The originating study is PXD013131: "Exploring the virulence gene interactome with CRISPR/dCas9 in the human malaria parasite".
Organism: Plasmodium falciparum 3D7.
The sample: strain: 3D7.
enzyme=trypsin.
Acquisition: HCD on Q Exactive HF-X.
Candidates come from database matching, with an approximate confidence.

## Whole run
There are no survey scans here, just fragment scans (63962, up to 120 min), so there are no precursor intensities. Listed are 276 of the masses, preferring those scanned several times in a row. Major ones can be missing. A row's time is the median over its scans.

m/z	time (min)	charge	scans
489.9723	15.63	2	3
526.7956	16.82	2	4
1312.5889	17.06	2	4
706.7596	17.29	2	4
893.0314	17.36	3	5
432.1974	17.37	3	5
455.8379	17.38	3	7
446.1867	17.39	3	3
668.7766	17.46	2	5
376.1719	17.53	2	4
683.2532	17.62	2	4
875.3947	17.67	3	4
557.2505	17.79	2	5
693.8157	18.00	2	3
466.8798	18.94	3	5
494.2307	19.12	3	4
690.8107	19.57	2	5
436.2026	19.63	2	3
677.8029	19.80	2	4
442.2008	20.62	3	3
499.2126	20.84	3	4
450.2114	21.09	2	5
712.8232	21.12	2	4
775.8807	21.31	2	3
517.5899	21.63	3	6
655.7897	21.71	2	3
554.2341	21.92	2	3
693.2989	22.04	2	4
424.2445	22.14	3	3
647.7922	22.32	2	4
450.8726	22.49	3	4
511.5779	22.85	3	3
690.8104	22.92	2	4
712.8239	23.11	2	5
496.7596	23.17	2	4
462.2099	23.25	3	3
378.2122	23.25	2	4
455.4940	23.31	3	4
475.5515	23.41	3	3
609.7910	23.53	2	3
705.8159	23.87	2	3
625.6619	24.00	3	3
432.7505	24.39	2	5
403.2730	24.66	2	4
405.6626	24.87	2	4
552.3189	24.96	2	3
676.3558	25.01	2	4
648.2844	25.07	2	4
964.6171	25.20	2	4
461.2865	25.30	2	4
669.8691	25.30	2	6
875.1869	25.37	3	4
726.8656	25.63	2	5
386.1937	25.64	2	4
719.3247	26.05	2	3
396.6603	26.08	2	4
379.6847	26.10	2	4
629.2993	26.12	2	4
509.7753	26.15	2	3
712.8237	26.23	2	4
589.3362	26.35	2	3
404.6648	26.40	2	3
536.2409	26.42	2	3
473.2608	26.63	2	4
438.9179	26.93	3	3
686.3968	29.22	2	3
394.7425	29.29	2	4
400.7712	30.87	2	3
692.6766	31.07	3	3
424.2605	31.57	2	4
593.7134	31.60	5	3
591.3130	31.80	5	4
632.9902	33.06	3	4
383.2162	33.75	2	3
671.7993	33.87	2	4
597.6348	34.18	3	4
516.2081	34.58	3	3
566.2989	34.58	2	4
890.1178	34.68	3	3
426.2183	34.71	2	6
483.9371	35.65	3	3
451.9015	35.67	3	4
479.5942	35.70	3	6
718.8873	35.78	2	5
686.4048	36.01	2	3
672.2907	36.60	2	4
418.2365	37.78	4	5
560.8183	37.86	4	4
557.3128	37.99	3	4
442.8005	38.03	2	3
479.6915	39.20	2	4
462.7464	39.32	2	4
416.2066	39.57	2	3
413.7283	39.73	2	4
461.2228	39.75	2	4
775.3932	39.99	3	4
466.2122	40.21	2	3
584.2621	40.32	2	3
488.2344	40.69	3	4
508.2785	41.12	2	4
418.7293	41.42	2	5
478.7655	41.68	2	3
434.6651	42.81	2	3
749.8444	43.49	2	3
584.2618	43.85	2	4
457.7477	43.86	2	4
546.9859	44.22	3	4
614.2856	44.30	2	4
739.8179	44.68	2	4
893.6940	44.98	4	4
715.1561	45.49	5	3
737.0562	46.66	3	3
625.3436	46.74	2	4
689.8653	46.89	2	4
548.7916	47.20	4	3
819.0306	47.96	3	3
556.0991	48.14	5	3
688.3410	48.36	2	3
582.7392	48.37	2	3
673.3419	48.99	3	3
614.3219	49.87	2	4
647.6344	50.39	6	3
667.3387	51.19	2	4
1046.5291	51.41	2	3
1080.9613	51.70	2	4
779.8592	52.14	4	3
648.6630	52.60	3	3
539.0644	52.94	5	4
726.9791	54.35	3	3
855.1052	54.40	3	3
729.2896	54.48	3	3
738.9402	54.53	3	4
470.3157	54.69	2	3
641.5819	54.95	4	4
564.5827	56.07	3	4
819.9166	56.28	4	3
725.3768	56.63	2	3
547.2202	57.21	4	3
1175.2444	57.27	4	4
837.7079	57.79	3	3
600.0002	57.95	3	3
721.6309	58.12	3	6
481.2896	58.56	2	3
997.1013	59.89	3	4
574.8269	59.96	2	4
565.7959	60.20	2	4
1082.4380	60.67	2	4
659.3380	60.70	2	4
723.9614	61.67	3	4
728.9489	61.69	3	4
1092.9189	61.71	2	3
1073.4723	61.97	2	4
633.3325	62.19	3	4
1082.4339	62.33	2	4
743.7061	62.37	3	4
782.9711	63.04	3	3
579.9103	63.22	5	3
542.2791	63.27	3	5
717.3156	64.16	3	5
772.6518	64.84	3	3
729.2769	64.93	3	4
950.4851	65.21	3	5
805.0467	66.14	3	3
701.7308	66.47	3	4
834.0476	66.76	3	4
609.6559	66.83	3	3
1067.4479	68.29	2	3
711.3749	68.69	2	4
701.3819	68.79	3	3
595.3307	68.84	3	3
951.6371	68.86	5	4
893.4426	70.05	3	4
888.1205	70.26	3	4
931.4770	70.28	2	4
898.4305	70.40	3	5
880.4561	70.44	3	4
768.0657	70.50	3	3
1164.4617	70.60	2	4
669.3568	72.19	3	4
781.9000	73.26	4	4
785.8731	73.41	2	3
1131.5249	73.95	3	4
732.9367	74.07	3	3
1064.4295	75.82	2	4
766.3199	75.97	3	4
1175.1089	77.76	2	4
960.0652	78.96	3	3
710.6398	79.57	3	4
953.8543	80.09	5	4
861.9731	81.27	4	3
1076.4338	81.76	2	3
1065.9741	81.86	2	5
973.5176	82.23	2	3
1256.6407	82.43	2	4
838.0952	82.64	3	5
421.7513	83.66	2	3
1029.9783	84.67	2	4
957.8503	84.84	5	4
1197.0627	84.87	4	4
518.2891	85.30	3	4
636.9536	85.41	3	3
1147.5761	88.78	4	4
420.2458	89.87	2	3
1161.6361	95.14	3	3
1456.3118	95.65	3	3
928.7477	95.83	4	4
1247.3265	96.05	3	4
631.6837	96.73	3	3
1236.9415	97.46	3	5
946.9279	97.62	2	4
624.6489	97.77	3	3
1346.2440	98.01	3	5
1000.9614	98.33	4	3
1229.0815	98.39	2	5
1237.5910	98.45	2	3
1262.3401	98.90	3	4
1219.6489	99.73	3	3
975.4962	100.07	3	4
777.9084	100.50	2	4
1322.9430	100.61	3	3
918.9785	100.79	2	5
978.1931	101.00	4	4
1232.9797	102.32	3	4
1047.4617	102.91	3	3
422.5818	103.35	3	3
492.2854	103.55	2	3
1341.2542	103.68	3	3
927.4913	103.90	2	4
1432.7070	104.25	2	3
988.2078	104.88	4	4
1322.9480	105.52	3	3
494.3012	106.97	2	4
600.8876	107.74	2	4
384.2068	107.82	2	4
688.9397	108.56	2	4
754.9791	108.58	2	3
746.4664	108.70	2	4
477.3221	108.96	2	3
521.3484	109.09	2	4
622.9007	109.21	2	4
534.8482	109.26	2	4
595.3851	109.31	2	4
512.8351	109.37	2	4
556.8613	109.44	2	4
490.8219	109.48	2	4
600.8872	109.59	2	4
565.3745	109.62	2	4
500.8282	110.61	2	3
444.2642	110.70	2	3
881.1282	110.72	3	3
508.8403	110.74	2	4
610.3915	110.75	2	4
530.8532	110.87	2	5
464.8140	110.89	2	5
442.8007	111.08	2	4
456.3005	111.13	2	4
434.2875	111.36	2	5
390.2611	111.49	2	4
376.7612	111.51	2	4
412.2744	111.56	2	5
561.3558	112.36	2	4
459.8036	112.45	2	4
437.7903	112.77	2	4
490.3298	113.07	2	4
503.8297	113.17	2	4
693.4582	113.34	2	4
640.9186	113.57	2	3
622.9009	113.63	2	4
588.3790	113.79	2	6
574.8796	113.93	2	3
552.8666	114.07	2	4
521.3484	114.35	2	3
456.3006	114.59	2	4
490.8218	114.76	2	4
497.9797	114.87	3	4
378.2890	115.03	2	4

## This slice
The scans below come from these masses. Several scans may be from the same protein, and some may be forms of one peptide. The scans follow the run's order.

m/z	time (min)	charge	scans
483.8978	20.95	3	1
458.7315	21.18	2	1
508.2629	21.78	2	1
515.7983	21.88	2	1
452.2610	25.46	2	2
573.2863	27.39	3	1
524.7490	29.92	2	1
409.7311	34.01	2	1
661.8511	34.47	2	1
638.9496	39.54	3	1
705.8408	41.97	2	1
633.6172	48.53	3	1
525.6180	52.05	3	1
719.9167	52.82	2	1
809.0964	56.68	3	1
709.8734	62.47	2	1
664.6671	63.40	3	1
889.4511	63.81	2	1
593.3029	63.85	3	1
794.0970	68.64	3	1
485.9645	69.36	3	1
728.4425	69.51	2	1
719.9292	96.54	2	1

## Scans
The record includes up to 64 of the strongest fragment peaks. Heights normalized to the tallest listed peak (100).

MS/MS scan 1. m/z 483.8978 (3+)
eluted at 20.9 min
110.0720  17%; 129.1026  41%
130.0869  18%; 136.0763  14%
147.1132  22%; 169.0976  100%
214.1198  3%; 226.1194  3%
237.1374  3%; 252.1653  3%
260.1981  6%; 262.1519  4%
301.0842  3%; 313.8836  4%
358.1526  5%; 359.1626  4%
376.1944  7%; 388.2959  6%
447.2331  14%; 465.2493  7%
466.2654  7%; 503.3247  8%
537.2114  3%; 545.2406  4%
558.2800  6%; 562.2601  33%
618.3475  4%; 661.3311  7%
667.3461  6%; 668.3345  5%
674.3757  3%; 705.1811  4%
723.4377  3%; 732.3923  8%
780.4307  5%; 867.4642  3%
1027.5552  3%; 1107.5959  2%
Assignments:
y_1 +K 147.1132
y_2 +L 260.1981
y_3 +K 388.2959
y_4 +D 503.3247
y_4²⁺ 252.1653
y_5 +D 618.3475
y_6 +N 732.3923
y_9²⁺ +HVM[+15.9949] 558.2800
y_11²⁺ +GY 668.3345
y_1-H2O 129.1026
y_1-NH3 130.0869
int(GYH) 358.1526
Imm-H 110.0720
Imm-Y 136.0763
Top candidate: NGYHVM[+15.9949]NDDKLK
Est. probability: 99%
From: High molecular weight rhoptry protein 2 (RhopH2, C0H571)

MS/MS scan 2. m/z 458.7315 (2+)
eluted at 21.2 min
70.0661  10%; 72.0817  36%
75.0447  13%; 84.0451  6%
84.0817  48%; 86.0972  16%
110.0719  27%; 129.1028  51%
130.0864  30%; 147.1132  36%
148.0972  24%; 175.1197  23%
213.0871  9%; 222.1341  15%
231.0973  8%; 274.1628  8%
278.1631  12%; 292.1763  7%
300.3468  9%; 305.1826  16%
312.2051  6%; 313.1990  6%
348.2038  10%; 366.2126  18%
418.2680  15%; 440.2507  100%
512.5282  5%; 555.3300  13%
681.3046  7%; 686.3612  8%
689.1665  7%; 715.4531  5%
Assignments:
y_1 +K 147.1132
y_3 +SA 305.1826
y_4 +L 418.2680
y_5 +H 555.3300
y_5²⁺ 278.1631
y_6 +M 686.3612
b_2 +ET 231.0973
y_1-H2O 129.1028
y_1-NH3 130.0864
b_2-H2O 213.0871
b_6-H2O 681.3046
Imm-E-H2O 84.0451
Imm-K-NH3 84.0817
Imm-L/I 86.0972
Imm-H 110.0719
Top candidate: ETMHLSAK
Est. probability: 99%
From: High molecular weight rhoptry protein 2 (RhopH2, C0H571)

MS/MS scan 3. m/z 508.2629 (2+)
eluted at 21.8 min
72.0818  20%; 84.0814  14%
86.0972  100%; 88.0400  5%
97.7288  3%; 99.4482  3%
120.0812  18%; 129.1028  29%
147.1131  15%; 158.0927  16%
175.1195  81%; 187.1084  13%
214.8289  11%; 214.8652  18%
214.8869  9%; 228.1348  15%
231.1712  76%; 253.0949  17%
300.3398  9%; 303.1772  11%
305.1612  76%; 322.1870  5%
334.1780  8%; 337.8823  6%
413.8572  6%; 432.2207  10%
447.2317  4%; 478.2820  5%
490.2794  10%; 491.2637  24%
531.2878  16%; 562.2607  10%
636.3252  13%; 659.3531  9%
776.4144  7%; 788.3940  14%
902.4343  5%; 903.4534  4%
Assignments:
y_1 +R 175.1195
y_2 +Q 303.1772
y_3 +E 432.2207
y_4 +V 531.2878
y_5 +Q 659.3531
y_6 +E 788.3940
y_7 +N 902.4343
b_2 +LN 228.1348
y_1-NH3 158.0927
Imm-V 72.0818
Imm-L/I 86.0972
Top candidate: LNEQVEQR
Est. probability: 99%
From: PHAX domain-containing protein, putative (PF3D7_1021900, Q8IJI4)

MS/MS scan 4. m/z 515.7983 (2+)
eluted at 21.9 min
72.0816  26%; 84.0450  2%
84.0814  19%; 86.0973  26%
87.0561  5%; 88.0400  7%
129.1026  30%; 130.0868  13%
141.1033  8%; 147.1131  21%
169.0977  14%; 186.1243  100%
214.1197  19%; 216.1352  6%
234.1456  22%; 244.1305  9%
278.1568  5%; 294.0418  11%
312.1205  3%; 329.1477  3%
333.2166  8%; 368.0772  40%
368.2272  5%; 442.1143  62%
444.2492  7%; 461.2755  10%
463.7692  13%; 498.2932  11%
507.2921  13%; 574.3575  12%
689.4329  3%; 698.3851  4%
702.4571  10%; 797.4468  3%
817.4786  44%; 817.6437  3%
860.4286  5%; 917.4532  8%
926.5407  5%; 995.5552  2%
Assignments:
y_1 +K 147.1131
y_2 +S 234.1456
y_3 +V 333.2166
y_4 +Q 461.2755
y_5 +I 574.3575
y_6 +K 702.4571
y_7 +D 817.4786
b_2 +NV 214.1197
b_3 +D 329.1477
b_6 +KIQ 698.3851
b_7 +V 797.4468
y_1-H2O 129.1026
y_1-NH3 130.0868
y_2-H2O 216.1352
y_4-NH3 444.2492
b_3-NH3 312.1205
a_1 87.0561
a_2 186.1243
parent-NH3²⁺ 507.2921
int(DK) 244.1305
Imm-V 72.0816
Imm-Q-NH3 84.0450
Imm-K-NH3 84.0814
Imm-L/I 86.0973
Imm-D 88.0400
Top candidate: NVDKIQVSK
Est. probability: 99%
From: High molecular weight rhoptry protein 2 (RhopH2, C0H571)

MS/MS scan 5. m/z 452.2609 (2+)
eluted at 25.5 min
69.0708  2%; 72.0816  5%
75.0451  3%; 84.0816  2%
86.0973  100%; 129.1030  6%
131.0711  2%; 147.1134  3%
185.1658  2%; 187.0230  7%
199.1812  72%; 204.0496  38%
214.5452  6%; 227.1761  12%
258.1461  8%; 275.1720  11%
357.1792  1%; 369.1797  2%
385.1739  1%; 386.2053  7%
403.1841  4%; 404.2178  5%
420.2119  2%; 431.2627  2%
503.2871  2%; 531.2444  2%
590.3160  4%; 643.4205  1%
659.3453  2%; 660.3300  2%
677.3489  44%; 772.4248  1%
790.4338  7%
Assignments:
y_1 +K 147.1134
y_2 +Q 275.1720
y_3 +E 404.2178
y_4 +V 503.2871
y_5 +S 590.3160
y_6 +S 677.3489
y_7 +I 790.4338
b_2 +II 227.1761
y_1-H2O 129.1030
y_2-NH3 258.1461
y_3-H2O 386.2053
y_7-H2O 772.4248
a_2 199.1812
int(VEQ) 357.1792
int(SSVE) 403.1841
Imm-V 72.0816
Imm-K-NH3 84.0816
Imm-L/I 86.0973
Top candidate: IISSVEQK
Est. probability: 99%
From: 14-3-3 protein I (14-3-3I, C0H4V6)

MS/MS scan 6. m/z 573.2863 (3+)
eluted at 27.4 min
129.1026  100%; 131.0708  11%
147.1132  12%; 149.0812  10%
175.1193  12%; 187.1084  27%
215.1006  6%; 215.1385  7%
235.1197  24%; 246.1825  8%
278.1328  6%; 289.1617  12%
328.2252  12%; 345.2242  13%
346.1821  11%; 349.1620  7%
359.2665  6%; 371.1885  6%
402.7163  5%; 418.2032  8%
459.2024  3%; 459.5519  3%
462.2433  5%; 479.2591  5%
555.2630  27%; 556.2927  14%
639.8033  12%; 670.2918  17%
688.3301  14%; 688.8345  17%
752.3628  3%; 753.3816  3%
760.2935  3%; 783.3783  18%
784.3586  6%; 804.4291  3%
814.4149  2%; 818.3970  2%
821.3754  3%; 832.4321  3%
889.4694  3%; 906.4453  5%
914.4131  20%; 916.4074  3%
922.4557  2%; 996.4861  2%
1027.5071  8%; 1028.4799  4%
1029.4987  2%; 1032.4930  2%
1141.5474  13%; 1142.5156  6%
Assignments:
y_1 +R 175.1193
y_2 +N 289.1617
y_3 +E 418.2032
y_4 +H 555.2630
y_4²⁺ 278.1328
y_5 +D 670.2918
y_6 +I 783.3783
y_7 +M 914.4131
y_8 +I 1027.5071
y_9 +N 1141.5474
y_10²⁺ +H 639.8033
y_11²⁺ +P 688.3301
b_2 +DV 215.1006
b_6²⁺ 346.1821
b_7 +I 804.4291
b_7²⁺ 402.7163
a_2 187.1084
int(PH) 235.1197
int(PHN) 349.1620
int(PHNI) 462.2433
y_11²⁺+i 688.8345
Top candidate: DVKPHNIMIDHENR
Est. probability: 99%
From: non-specific serine/threonine protein kinase (PF3D7_1108400, Q8IIR9)

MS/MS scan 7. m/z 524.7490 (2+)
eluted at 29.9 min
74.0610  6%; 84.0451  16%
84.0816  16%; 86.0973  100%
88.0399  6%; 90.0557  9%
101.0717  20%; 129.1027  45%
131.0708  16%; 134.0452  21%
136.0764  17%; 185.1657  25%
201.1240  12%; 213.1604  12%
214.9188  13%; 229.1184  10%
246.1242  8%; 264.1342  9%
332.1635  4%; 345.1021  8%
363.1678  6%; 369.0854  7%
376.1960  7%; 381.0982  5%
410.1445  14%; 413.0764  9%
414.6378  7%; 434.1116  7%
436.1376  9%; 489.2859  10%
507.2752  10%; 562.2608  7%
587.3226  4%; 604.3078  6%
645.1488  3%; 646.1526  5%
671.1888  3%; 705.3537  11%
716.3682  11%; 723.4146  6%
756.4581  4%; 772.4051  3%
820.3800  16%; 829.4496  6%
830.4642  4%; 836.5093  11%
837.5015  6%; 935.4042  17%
Assignments:
y_3 +SNR 376.1960
y_4 +L 489.2859
y_5 +D 604.3078
y_6 +T 705.3537
y_7 +D 820.3800
y_8 +D 935.4042
b_2 +ID 229.1184
a_2 201.1240
Imm-T 74.0610
Imm-L/I 86.0973
Imm-D 88.0399
Top candidate: IDDTDLSNR
Est. probability: 99%
From: PHAX domain-containing protein, putative (PF3D7_1021900, Q8IJI4)

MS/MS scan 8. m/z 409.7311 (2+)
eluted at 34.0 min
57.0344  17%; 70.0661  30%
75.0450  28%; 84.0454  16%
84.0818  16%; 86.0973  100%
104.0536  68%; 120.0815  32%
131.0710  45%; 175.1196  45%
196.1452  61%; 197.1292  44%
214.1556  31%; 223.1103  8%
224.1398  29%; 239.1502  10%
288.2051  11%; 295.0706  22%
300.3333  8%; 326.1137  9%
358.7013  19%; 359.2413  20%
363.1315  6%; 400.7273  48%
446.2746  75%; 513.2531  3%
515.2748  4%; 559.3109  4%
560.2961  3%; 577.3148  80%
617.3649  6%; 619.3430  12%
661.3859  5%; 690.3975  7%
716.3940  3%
Assignments:
y_1 +R 175.1196
y_2 +I 288.2051
y_3 +A 359.2413
y_4 +S 446.2746
y_5 +M 577.3148
y_6 +L 690.3975
b_2-H2O 224.1398
b_5-H2O 513.2531
a_2 214.1556
parent-H2O²⁺ 400.7273
Imm-Q-NH3 84.0454
Imm-L/I 86.0973
Imm-M 104.0536
Top candidate: QLMSAIR
Est. probability: 99%
From: High molecular weight rhoptry protein 2 (RhopH2, C0H571)

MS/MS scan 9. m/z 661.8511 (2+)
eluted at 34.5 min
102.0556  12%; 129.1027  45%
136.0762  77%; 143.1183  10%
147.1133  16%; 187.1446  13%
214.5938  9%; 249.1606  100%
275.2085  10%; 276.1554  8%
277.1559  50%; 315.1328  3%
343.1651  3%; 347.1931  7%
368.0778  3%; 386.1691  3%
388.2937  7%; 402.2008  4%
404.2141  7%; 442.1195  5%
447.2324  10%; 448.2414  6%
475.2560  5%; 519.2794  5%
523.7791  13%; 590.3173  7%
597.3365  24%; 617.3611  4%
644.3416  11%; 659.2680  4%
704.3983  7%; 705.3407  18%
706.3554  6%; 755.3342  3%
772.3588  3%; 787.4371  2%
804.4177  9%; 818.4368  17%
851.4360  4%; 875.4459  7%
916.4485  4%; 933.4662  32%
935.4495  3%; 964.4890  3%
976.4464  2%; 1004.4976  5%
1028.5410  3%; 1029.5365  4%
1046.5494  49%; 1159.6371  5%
Assignments:
y_1 +K 147.1133
y_2 +K 275.2085
y_3 +I 388.2937
y_5 +ND 617.3611
y_6 +S 704.3983
y_7 +N 818.4368
y_8 +D 933.4662
y_9 +L 1046.5494
y_9²⁺ 523.7791
y_10 +L 1159.6371
b_2 +YL 277.1559
y_1-H2O 129.1027
y_8-NH3 916.4485
y_9-H2O 1028.5410
a_2 249.1606
int(LDN) 343.1651
Imm-Y 136.0762
Top candidate: YLLDNSNDIKK
Est. probability: 99%
From: High molecular weight rhoptry protein 2 (RhopH2, C0H571)

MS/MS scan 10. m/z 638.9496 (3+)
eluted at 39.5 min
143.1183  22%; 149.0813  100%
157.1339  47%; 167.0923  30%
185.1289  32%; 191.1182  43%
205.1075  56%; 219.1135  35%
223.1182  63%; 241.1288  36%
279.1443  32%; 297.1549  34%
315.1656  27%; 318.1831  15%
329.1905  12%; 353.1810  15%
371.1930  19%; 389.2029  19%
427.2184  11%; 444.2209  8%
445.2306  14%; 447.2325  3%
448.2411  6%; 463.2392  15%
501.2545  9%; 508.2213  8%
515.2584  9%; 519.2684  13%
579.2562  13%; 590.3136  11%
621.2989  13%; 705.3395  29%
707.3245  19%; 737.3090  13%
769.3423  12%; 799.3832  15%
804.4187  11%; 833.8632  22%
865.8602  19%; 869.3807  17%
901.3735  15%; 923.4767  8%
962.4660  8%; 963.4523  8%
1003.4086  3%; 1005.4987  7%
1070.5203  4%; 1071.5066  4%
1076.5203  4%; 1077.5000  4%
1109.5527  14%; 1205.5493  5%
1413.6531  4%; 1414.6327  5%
Assignments:
y_4 508.2213
y_5 +A 579.2562
y_12²⁺ 737.3090
y_14²⁺ +EQ 865.8602
y_15²⁺ +A 901.3735
b_2 +LA 185.1289
b_10 1205.5493
y_4-CH4SO 444.2209
y_5-CH4SO 515.2584
y_14-CH4SO²⁺ 833.8632
y_15-CH4SO²⁺ 869.3807
a_2 157.1339
Top candidate: LAEQAERYDEMADAM[+15.9949]R
Est. probability: 90%
From: 14-3-3 protein I (14-3-3I, C0H4V6)

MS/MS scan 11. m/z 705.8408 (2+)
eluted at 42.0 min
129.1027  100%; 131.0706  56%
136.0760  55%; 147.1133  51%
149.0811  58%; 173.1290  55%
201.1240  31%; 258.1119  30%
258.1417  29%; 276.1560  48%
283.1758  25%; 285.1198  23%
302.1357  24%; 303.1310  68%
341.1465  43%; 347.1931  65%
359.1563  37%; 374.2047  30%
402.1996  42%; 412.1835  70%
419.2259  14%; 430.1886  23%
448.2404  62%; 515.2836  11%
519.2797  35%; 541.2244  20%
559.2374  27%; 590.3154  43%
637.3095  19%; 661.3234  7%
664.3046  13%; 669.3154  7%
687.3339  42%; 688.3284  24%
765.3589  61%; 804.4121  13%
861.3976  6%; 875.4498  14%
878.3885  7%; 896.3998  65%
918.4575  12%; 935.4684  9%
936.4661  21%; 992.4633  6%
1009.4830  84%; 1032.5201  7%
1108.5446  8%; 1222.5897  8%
Assignments:
y_1 +K 147.1133
y_4 +NAS 419.2259
y_6 +NM 664.3046
y_7 +T 765.3589
y_8 +M 896.3998
y_9 +L 1009.4830
y_10 +V 1108.5446
y_11 +N 1222.5897
b_3 +STN 303.1310
b_4 +V 402.1996
b_5 +L 515.2836
b_9 992.4633
y_1-H2O 129.1027
y_8-H2O 878.3885
b_3-H2O 285.1198
a_4 374.2047
Top candidate: STNVLMTNMNASK
Est. probability: 99%
From: T-complex protein 1 subunit zeta (PF3D7_0608700, C6KST5)

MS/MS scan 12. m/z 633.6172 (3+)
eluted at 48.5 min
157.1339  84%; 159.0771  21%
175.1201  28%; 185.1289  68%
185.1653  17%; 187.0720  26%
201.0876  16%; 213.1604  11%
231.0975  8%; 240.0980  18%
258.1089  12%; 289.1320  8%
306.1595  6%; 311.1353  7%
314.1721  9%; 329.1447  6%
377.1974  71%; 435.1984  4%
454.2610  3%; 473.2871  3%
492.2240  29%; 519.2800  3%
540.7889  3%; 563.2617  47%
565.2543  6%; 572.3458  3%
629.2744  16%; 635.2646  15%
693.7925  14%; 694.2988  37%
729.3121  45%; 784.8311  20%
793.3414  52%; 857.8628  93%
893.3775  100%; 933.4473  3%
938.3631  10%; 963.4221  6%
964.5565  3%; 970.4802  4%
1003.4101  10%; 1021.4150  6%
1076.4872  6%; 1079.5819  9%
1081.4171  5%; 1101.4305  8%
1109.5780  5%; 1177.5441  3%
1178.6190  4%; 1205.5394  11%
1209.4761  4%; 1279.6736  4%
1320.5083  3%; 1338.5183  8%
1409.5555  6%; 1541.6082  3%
Compared with scan 10, the neutral mass is about 16.00 Da lighter. Shared peaks include that scan's b_2 and b_10. Shifted by that mass, divided by the ion's charge: that scan's y_4 to 492.2240, y_5 to 563.2617, y_12²⁺ to 729.3121, y_14²⁺ to 857.8628, y_15²⁺ to 893.3775.
Assignments:
y_1 +R 175.1201
y_2 +M 306.1595
y_3 +A 377.1974
y_4 +D 492.2240
y_5 +A 563.2617
y_6 +M 694.2988
y_8 +DE 938.3631
y_9 +Y 1101.4305
y_10²⁺ +R 629.2744
y_11²⁺ +E 693.7925
y_12²⁺ +A 729.3121
y_13²⁺ +Q 793.3414
y_14²⁺ +E 857.8628
y_15²⁺ +A 893.3775
b_2 +LA 185.1289
b_3 +E 314.1721
b_10 1205.5394
y_2-NH3 289.1320
y_13-NH3²⁺ 784.8311
a_2 157.1339
a_10 1177.5441
int(AD-CO) 159.0771
int(AD) 187.0720
int(AE) 201.0876
int(EQ-H2O) 240.0980
int(EQ) 258.1089
int(AEQ-H2O) 311.1353
int(AEQ) 329.1447
int(RYD) 435.1984
Top candidate: LAEQAERYDEMADAMR
Est. probability: 99%
From: 14-3-3 protein I (14-3-3I, C0H4V6)

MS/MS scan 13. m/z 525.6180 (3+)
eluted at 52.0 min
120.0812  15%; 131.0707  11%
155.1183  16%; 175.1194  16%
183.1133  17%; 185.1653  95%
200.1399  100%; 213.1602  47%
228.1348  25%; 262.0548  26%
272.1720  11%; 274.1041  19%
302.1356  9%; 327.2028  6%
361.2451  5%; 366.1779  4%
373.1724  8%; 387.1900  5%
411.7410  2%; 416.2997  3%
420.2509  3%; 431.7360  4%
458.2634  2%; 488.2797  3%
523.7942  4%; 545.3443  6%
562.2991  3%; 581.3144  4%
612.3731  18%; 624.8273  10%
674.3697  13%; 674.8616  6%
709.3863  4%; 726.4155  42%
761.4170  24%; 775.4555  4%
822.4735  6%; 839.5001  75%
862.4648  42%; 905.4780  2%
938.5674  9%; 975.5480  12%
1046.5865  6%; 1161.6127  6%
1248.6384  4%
Assignments:
y_1 +R 175.1194
y_3 +IK 416.2997
y_4 +E 545.3443
y_6 +SE 761.4170
y_7 +T 862.4648
y_7²⁺ 431.7360
y_8 +L 975.5480
y_8²⁺ 488.2797
y_9 +A 1046.5865
y_9²⁺ 523.7942
y_10 +D 1161.6127
y_10²⁺ 581.3144
y_11 +S 1248.6384
y_11²⁺ 624.8273
b_2 +NI 228.1348
b_3 +V 327.2028
a_2 200.1399
int(SDA) 274.1041
int(VSD) 302.1356
int(VSDA) 373.1724
int(SDAL) 387.1900
Top candidate: NIVSDALTSEEIKR
Est. probability: 99%
From: High molecular weight rhoptry protein 2 (RhopH2, C0H571)

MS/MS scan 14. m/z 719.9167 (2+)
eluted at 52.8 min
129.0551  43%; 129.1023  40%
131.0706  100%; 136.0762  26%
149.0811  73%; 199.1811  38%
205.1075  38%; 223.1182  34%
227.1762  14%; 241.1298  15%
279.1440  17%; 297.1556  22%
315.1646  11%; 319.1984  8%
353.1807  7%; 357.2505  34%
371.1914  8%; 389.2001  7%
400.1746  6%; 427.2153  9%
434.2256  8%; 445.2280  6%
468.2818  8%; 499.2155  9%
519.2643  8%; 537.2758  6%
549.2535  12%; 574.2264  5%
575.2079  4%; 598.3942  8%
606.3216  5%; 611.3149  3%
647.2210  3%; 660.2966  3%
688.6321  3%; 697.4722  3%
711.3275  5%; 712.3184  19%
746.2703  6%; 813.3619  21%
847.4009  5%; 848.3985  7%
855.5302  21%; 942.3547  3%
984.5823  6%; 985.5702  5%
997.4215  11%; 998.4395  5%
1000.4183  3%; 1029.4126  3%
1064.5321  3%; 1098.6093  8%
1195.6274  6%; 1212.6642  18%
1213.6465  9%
Assignments:
y_3 +PLK 357.2505
y_5 +LQ 598.3942
y_6 +V 697.4722
y_8 +GT 855.5302
y_9 +E 984.5823
y_10 +N 1098.6093
y_11 +N 1212.6642
b_2 +II 227.1762
y_1-H2O 129.1023
y_4-NH3 468.2818
y_11-NH3 1195.6274
a_2 199.1811
Top candidate: IINNEGTVLQPLK
Est. probability: 99%
From: PHAX domain-containing protein, putative (PF3D7_1021900, Q8IJI4)

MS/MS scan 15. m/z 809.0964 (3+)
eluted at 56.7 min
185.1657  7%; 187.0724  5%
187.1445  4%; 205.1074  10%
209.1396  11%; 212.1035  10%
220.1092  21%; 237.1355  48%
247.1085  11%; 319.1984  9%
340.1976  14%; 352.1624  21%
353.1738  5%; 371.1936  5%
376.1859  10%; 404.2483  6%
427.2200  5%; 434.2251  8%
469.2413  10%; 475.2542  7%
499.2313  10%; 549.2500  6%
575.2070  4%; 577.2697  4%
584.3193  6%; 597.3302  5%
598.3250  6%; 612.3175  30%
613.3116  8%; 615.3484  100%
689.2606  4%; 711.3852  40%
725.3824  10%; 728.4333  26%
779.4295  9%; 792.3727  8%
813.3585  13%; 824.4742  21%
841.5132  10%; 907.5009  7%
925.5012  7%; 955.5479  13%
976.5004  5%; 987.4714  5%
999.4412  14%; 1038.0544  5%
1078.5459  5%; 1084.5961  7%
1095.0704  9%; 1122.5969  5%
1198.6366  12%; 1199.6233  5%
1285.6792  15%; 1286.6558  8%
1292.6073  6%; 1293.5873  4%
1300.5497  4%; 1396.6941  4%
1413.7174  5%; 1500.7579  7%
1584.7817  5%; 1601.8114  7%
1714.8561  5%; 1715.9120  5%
Assignments:
y_3 +KEK 404.2483
y_5 +PN 615.3484
y_6 +L 728.4333
y_7 +L 841.5132
y_8 +N 955.5479
y_9 +E 1084.5961
y_10 +N 1198.6366
y_11 +S 1285.6792
y_12 +Q 1413.7174
y_13 +S 1500.7579
y_14 +T 1601.8114
y_16²⁺ +VL 907.5009
y_19²⁺ +DFL 1095.0704
b_2 +VH 237.1355
b_3 +D 352.1624
b_4 +F 499.2313
b_5 +L 612.3175
b_6 +V 711.3852
b_7 +L 824.4742
b_8 +T 925.5012
b_14 1584.7817
y_5-H2O 597.3302
y_5-NH3 598.3250
y_12-NH3 1396.6941
b_10-H2O 1122.5969
a_2 209.1396
a_5 584.3193
int(PN) 212.1035
int(PNK) 340.1976
int(DFL) 376.1859
int(PNKE) 469.2413
int(DFLV) 475.2542
Top candidate: VHDFLVLTSQSNENLLPNKEK
Est. probability: 99%
From: High molecular weight rhoptry protein 2 (RhopH2, C0H571)

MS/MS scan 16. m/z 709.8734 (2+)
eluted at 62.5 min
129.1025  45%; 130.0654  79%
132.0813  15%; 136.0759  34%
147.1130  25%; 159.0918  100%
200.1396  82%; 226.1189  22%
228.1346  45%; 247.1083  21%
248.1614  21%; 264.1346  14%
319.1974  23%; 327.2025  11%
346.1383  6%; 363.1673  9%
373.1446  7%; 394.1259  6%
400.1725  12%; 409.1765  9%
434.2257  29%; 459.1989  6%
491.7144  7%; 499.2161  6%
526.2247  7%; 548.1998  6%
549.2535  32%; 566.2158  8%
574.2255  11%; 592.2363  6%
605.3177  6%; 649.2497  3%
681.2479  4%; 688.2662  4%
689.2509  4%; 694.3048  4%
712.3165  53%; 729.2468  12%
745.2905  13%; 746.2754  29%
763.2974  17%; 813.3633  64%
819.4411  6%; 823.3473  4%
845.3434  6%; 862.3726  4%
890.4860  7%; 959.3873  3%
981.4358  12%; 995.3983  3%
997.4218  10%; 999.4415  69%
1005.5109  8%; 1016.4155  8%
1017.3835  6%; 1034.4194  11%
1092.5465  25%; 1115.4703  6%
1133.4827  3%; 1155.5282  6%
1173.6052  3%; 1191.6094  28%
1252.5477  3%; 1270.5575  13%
Compared with scan 13, this peptide measures about 156.10 Da lighter. Recurring here: that scan's b_2 and b_3. Moved by the same mass: that scan's y_6 to 605.3177 (y_5 here), y_8 to 819.4411 (y_7 here), y_9 to 890.4860 (y_8 here), y_10 to 1005.5109 (y_9 here), y_11 to 1092.5465 (y_10 here).
Assignments:
y_1 +K 147.1130
y_5 605.3177
y_7 +LT 819.4411
y_8 +A 890.4860
y_9 +D 1005.5109
y_10 +S 1092.5465
y_11 +V 1191.6094
b_2 +NI 228.1346
b_3 +V 327.2025
y_1-H2O 129.1025
y_11-H2O 1173.6052
a_2 200.1396
Top candidate: NIVSDALTSEEIK
Est. probability: 99%
From: High molecular weight rhoptry protein 2 (RhopH2, C0H571)

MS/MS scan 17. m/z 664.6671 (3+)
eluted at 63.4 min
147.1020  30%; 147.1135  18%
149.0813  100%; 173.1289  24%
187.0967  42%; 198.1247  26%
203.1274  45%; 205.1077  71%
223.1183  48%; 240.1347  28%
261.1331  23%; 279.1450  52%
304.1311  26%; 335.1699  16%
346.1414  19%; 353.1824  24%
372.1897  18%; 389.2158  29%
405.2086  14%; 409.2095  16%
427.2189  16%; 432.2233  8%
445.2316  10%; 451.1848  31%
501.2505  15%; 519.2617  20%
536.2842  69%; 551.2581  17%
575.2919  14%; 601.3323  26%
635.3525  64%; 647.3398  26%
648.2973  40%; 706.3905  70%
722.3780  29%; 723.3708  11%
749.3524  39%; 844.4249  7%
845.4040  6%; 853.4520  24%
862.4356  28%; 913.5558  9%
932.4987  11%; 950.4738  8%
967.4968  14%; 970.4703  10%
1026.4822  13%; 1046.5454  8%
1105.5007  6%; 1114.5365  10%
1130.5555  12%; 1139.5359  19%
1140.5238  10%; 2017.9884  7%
Assignments:
y_1 +K 147.1135
y_3 +NQ 389.2158
y_4 +F 536.2842
y_5 +V 635.3525
y_6 +A 706.3905
y_7 +F 853.4520
y_8 +N 967.4968
y_9 +Y 1130.5555
b_3 +FKE 405.2086
b_6 +TNE 749.3524
b_7 +I 862.4356
b_9 +YN 1139.5359
y_3-NH3 372.1897
y_4-NH3 519.2617
y_8-NH3 950.4738
b_7-H2O 844.4249
b_7-NH3 845.4040
int(NFAV) 432.2233
Top candidate: FKETNEIYNFAVFNQK
Est. probability: 99%
From: T-complex protein 1 subunit zeta (PF3D7_0608700, C6KST5)

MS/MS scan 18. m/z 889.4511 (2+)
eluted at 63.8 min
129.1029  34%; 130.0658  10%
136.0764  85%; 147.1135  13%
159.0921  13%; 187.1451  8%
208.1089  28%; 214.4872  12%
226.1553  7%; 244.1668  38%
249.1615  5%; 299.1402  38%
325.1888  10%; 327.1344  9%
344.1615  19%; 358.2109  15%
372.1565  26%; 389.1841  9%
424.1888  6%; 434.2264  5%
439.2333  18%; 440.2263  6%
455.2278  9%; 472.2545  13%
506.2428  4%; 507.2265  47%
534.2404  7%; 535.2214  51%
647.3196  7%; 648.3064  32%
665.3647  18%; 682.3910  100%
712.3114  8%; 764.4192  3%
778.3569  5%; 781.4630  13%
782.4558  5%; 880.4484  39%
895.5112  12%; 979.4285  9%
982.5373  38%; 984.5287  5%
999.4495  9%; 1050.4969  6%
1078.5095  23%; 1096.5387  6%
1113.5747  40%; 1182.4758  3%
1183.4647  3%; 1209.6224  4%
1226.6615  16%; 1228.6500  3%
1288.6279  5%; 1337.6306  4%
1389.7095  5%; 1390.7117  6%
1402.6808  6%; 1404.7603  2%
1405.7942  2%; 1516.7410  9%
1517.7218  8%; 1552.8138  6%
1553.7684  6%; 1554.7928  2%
Assignments:
y_1 +K 147.1135
y_2 +P 244.1668
y_3 +N 358.2109
y_4 +N 472.2545
y_6 +PL 682.3910
y_7 +V 781.4630
y_8 +N 895.5112
y_9 +S 982.5373
y_10 +M 1113.5747
y_11 +L 1226.6615
b_3 +QPY 389.1841
y_1-H2O 129.1029
y_2-H2O 226.1553
y_4-NH3 455.2278
y_6-NH3 665.3647
b_2-H2O 208.1089
b_3-NH3 372.1565
b_4-H2O 534.2404
b_4-NH3 535.2214
b_5-H2O 647.3196
b_5-NH3 648.3064
b_6-H2O 778.3569
b_9-H2O 1078.5095
b_12-H2O 1402.6808
b_13-H2O 1516.7410
b_13-NH3 1517.7218
parent-H2O²⁺ 880.4484
int(YY-CO) 299.1402
int(PLN) 325.1888
int(YY) 327.1344
int(PYY) 424.1888
int(PLNN) 439.2333
Imm-Y 136.0764
Top candidate: QPYYLMSNVPLNNPK
Est. probability: 99%
From: High molecular weight rhoptry protein 2 (RhopH2, C0H571)

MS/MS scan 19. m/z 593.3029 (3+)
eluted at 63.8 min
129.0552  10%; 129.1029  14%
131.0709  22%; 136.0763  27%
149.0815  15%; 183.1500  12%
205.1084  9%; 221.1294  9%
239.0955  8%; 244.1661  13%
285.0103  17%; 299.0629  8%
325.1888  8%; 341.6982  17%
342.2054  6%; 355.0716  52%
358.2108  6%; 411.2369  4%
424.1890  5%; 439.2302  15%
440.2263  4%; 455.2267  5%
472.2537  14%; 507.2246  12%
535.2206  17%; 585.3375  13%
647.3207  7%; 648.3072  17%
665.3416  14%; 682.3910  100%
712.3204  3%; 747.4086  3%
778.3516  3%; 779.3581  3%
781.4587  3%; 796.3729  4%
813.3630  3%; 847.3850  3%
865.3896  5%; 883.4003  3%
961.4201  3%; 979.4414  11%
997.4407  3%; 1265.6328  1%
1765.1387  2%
The same neutral mass as scan 18, in a different charge state and at about the same time. Shared peaks include that scan's y_2, y_3, y_4, y_6 and y_7.
Assignments:
y_2 +PK 244.1661
y_3 +N 358.2108
y_4 +N 472.2537
y_5 +L 585.3375
y_6 +P 682.3910
y_6²⁺ 341.6982
y_7 +V 781.4587
b_6 796.3729
b_7 +S 883.4003
b_8 +N 997.4407
y_1-H2O 129.1029
y_4-NH3 455.2267
b_4-NH3 535.2206
b_5-H2O 647.3207
b_5-NH3 648.3072
b_7-H2O 865.3896
b_8-H2O 979.4414
int(PLN) 325.1888
int(PYY) 424.1890
int(PLNN) 439.2302
Imm-Y 136.0763
Top candidate: QPYYLMSNVPLNNPK
Est. probability: 99%
From: High molecular weight rhoptry protein 2 (RhopH2, C0H571)

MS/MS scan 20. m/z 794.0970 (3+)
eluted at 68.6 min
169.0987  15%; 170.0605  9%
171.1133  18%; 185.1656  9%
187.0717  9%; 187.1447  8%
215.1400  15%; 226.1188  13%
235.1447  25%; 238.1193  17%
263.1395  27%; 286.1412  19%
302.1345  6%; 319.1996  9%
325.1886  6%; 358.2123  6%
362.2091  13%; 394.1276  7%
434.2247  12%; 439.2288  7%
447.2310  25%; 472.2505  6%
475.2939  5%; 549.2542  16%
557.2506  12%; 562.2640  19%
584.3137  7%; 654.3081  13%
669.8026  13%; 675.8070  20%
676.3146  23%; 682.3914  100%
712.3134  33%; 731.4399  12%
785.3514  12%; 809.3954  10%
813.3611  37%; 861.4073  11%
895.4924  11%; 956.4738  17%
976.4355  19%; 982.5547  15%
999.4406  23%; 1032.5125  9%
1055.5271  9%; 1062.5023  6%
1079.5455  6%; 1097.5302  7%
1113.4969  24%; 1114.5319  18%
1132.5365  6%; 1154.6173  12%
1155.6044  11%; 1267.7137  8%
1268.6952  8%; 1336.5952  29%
Against scan 18, this peptide measures about 602.38 Da heavier. Shared peaks include scan 18's y_3, y_4, y_6 and y_8.
Assignments:
y_3 +NPK 358.2123
y_4 +N 472.2505
y_6 +PL 682.3914
y_8 +NV 895.4924
b_2 +VY 263.1395
b_3 +V 362.2091
b_4 +L 475.2939
b_6 +KQ 731.4399
b_9 +PYY 1154.6173
b_10 +L 1267.7137
a_2 235.1447
int(PLN) 325.1886
int(PLNN) 439.2288
Top candidate: VYVLKQPYYLMSNVPLNNPK
Est. probability: 99%
From: High molecular weight rhoptry protein 2 (RhopH2, C0H571)

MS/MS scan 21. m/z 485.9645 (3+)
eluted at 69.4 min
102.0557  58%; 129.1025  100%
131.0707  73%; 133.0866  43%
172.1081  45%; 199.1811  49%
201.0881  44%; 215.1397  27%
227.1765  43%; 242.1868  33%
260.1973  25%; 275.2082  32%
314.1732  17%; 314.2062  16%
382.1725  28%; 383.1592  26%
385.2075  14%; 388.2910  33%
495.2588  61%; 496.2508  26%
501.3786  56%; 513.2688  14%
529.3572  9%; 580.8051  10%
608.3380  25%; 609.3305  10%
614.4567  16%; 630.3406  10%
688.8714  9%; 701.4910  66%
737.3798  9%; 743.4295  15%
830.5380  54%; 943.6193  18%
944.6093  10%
Assignments:
y_2 +KK 275.2082
y_3 +L 388.2910
y_4 +I 501.3786
y_5 +I 614.4567
y_6 +S 701.4910
y_7 +E 830.5380
y_8 +L 943.6193
b_5 513.2688
y_1-H2O 129.1025
b_4-H2O 382.1725
b_4-NH3 383.1592
b_5-H2O 495.2588
b_6-H2O 608.3380
b_6-NH3 609.3305
b_7-H2O 737.3798
a_2 172.1081
int(LL-CO) 199.1811
int(AE) 201.0881
int(LL) 227.1765
int(LK) 242.1868
int(AEL) 314.1732
int(SII) 314.2062
int(AAEL) 385.2075
Imm-E 102.0557
Top candidate: QAAELLESIILKK
Est. probability: 99%
From: High molecular weight rhoptry protein 2 (RhopH2, C0H571)

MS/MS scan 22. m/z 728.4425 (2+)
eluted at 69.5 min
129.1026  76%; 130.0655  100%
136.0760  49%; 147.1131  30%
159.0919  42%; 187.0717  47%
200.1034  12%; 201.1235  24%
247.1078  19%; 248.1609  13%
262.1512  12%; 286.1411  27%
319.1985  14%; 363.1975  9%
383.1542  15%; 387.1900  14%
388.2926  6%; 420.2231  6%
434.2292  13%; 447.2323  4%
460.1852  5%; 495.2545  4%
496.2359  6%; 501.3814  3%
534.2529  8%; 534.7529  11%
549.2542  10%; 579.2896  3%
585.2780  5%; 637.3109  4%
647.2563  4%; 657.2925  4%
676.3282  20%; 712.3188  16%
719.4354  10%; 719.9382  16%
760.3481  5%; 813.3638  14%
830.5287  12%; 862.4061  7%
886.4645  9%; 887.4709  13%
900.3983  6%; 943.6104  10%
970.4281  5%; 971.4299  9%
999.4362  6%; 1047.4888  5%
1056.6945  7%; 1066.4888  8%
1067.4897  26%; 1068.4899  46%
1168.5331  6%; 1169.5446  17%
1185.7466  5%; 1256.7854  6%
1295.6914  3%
The same neutral mass as scan 21, at another charge and at about the same time. Recurring here: scan 21's y_3, y_4 and y_7.
Assignments:
y_1 +K 147.1131
y_3 +LK 388.2926
y_4 +I 501.3814
y_7 +ESI 830.5287
y_10 +ELL 1185.7466
y_11 +A 1256.7854
b_2 +QA 200.1034
y_1-H2O 129.1026
b_4-NH3 383.1542
b_5-H2O 495.2545
b_5-NH3 496.2359
parent-H2O²⁺ 719.4354
parent-H2O²⁺+i 719.9382
Top candidate: QAAELLESIILKK
Est. probability: 99%
From: High molecular weight rhoptry protein 2 (RhopH2, C0H571)

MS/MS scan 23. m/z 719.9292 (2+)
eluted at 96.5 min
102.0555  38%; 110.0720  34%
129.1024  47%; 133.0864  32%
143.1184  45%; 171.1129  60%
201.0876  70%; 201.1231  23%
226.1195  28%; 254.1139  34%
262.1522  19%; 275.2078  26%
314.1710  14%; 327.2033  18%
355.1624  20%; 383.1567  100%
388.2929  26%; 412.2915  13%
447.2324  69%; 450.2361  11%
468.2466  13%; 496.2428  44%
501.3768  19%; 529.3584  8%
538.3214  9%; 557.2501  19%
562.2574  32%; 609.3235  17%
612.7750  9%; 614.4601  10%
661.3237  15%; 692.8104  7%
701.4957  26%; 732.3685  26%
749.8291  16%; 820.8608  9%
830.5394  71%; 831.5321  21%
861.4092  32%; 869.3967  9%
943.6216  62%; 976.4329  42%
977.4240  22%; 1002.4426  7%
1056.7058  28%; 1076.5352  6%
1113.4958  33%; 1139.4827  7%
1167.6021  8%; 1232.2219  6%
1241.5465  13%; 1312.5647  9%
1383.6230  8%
Relative to scan 22, the neutral mass is about 17.03 Da lighter. Shared peaks include that scan's y_3, y_4 and y_7.
Assignments:
y_2 +KK 275.2078
y_3 +L 388.2929
y_4 +I 501.3768
y_5 +I 614.4601
y_6 +S 701.4957
y_7 +E 830.5394
y_8 +L 943.6216
y_9 +L 1056.7058
b_3 +[-17.0265]-QAA 254.1139
b_4 +E 383.1567
b_5 +L 496.2428
b_6 +L 609.3235
y_1-H2O 129.1024
a_3 226.1195
a_4 355.1624
a_5 468.2466
int(AEL) 314.1710
Imm-E 102.0555
Top candidate: [-17.0265]-QAAELLESIILKK
Est. probability: 99%
From: High molecular weight rhoptry protein 2 (RhopH2, C0H571)

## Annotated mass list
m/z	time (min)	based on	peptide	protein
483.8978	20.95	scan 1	NGYHVM[+15.9949]NDDKLK	RhopH2
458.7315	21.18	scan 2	ETMHLSAK	RhopH2
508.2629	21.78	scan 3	LNEQVEQR	PHAX domain-containing protein, putative (Q8IJI4)
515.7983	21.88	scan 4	NVDKIQVSK	RhopH2
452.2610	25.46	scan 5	IISSVEQK	14-3-3I
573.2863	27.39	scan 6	DVKPHNIMIDHENR	non-specific serine/threonine protein kinase (Q8IIR9)
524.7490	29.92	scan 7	IDDTDLSNR	PHAX domain-containing protein, putative (Q8IJI4)
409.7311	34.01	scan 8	QLMSAIR	RhopH2
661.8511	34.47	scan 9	YLLDNSNDIKK	RhopH2
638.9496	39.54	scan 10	LAEQAERYDEMADAM[+15.9949]R	14-3-3I
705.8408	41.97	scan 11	STNVLMTNMNASK	T-complex protein 1 subunit zeta (C6KST5)
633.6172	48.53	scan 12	LAEQAERYDEMADAMR	14-3-3I
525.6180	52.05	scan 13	NIVSDALTSEEIKR	RhopH2
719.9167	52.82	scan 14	IINNEGTVLQPLK	PHAX domain-containing protein, putative (Q8IJI4)
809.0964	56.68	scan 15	VHDFLVLTSQSNENLLPNKEK	RhopH2
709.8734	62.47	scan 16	NIVSDALTSEEIK	RhopH2
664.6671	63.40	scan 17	FKETNEIYNFAVFNQK	T-complex protein 1 subunit zeta (C6KST5)
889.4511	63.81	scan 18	QPYYLMSNVPLNNPK	RhopH2
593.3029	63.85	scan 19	QPYYLMSNVPLNNPK	RhopH2
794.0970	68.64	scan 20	VYVLKQPYYLMSNVPLNNPK	RhopH2
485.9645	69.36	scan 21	QAAELLESIILKK	RhopH2
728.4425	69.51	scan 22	QAAELLESIILKK	RhopH2
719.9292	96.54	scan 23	[-17.0265]-QAAELLESIILKK	RhopH2

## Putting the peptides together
- Scans 1, 2, 4, 8, 9, 13, 15, 16, 18, 19, 20, 21, 22 and 23: 11 peptides of High molecular weight rhoptry protein 2 (RhopH2, C0H571). These scans cover residues 159-190, 314-322, 336-343, 363-369, 632-643, 953-965, 1169-1188 and 1267-1280 of its 1378 residues.
- Scans 3, 7 and 14: 3 peptides of PHAX domain-containing protein, putative (PF3D7_1021900, Q8IJI4). These scans cover residues 341-348, 970-982 and 1519-1527 of its 2290 residues.
- Scans 5, 10 and 12: 2 peptides of 14-3-3 protein I (14-3-3I, C0H4V6). These scans cover residues 20-35 and 74-81 of its 262 residues.
- Scans 11 and 17: 2 peptides of T-complex protein 1 subunit zeta (PF3D7_0608700, C6KST5). These scans cover residues 15-27 and 290-305 of its 543 residues.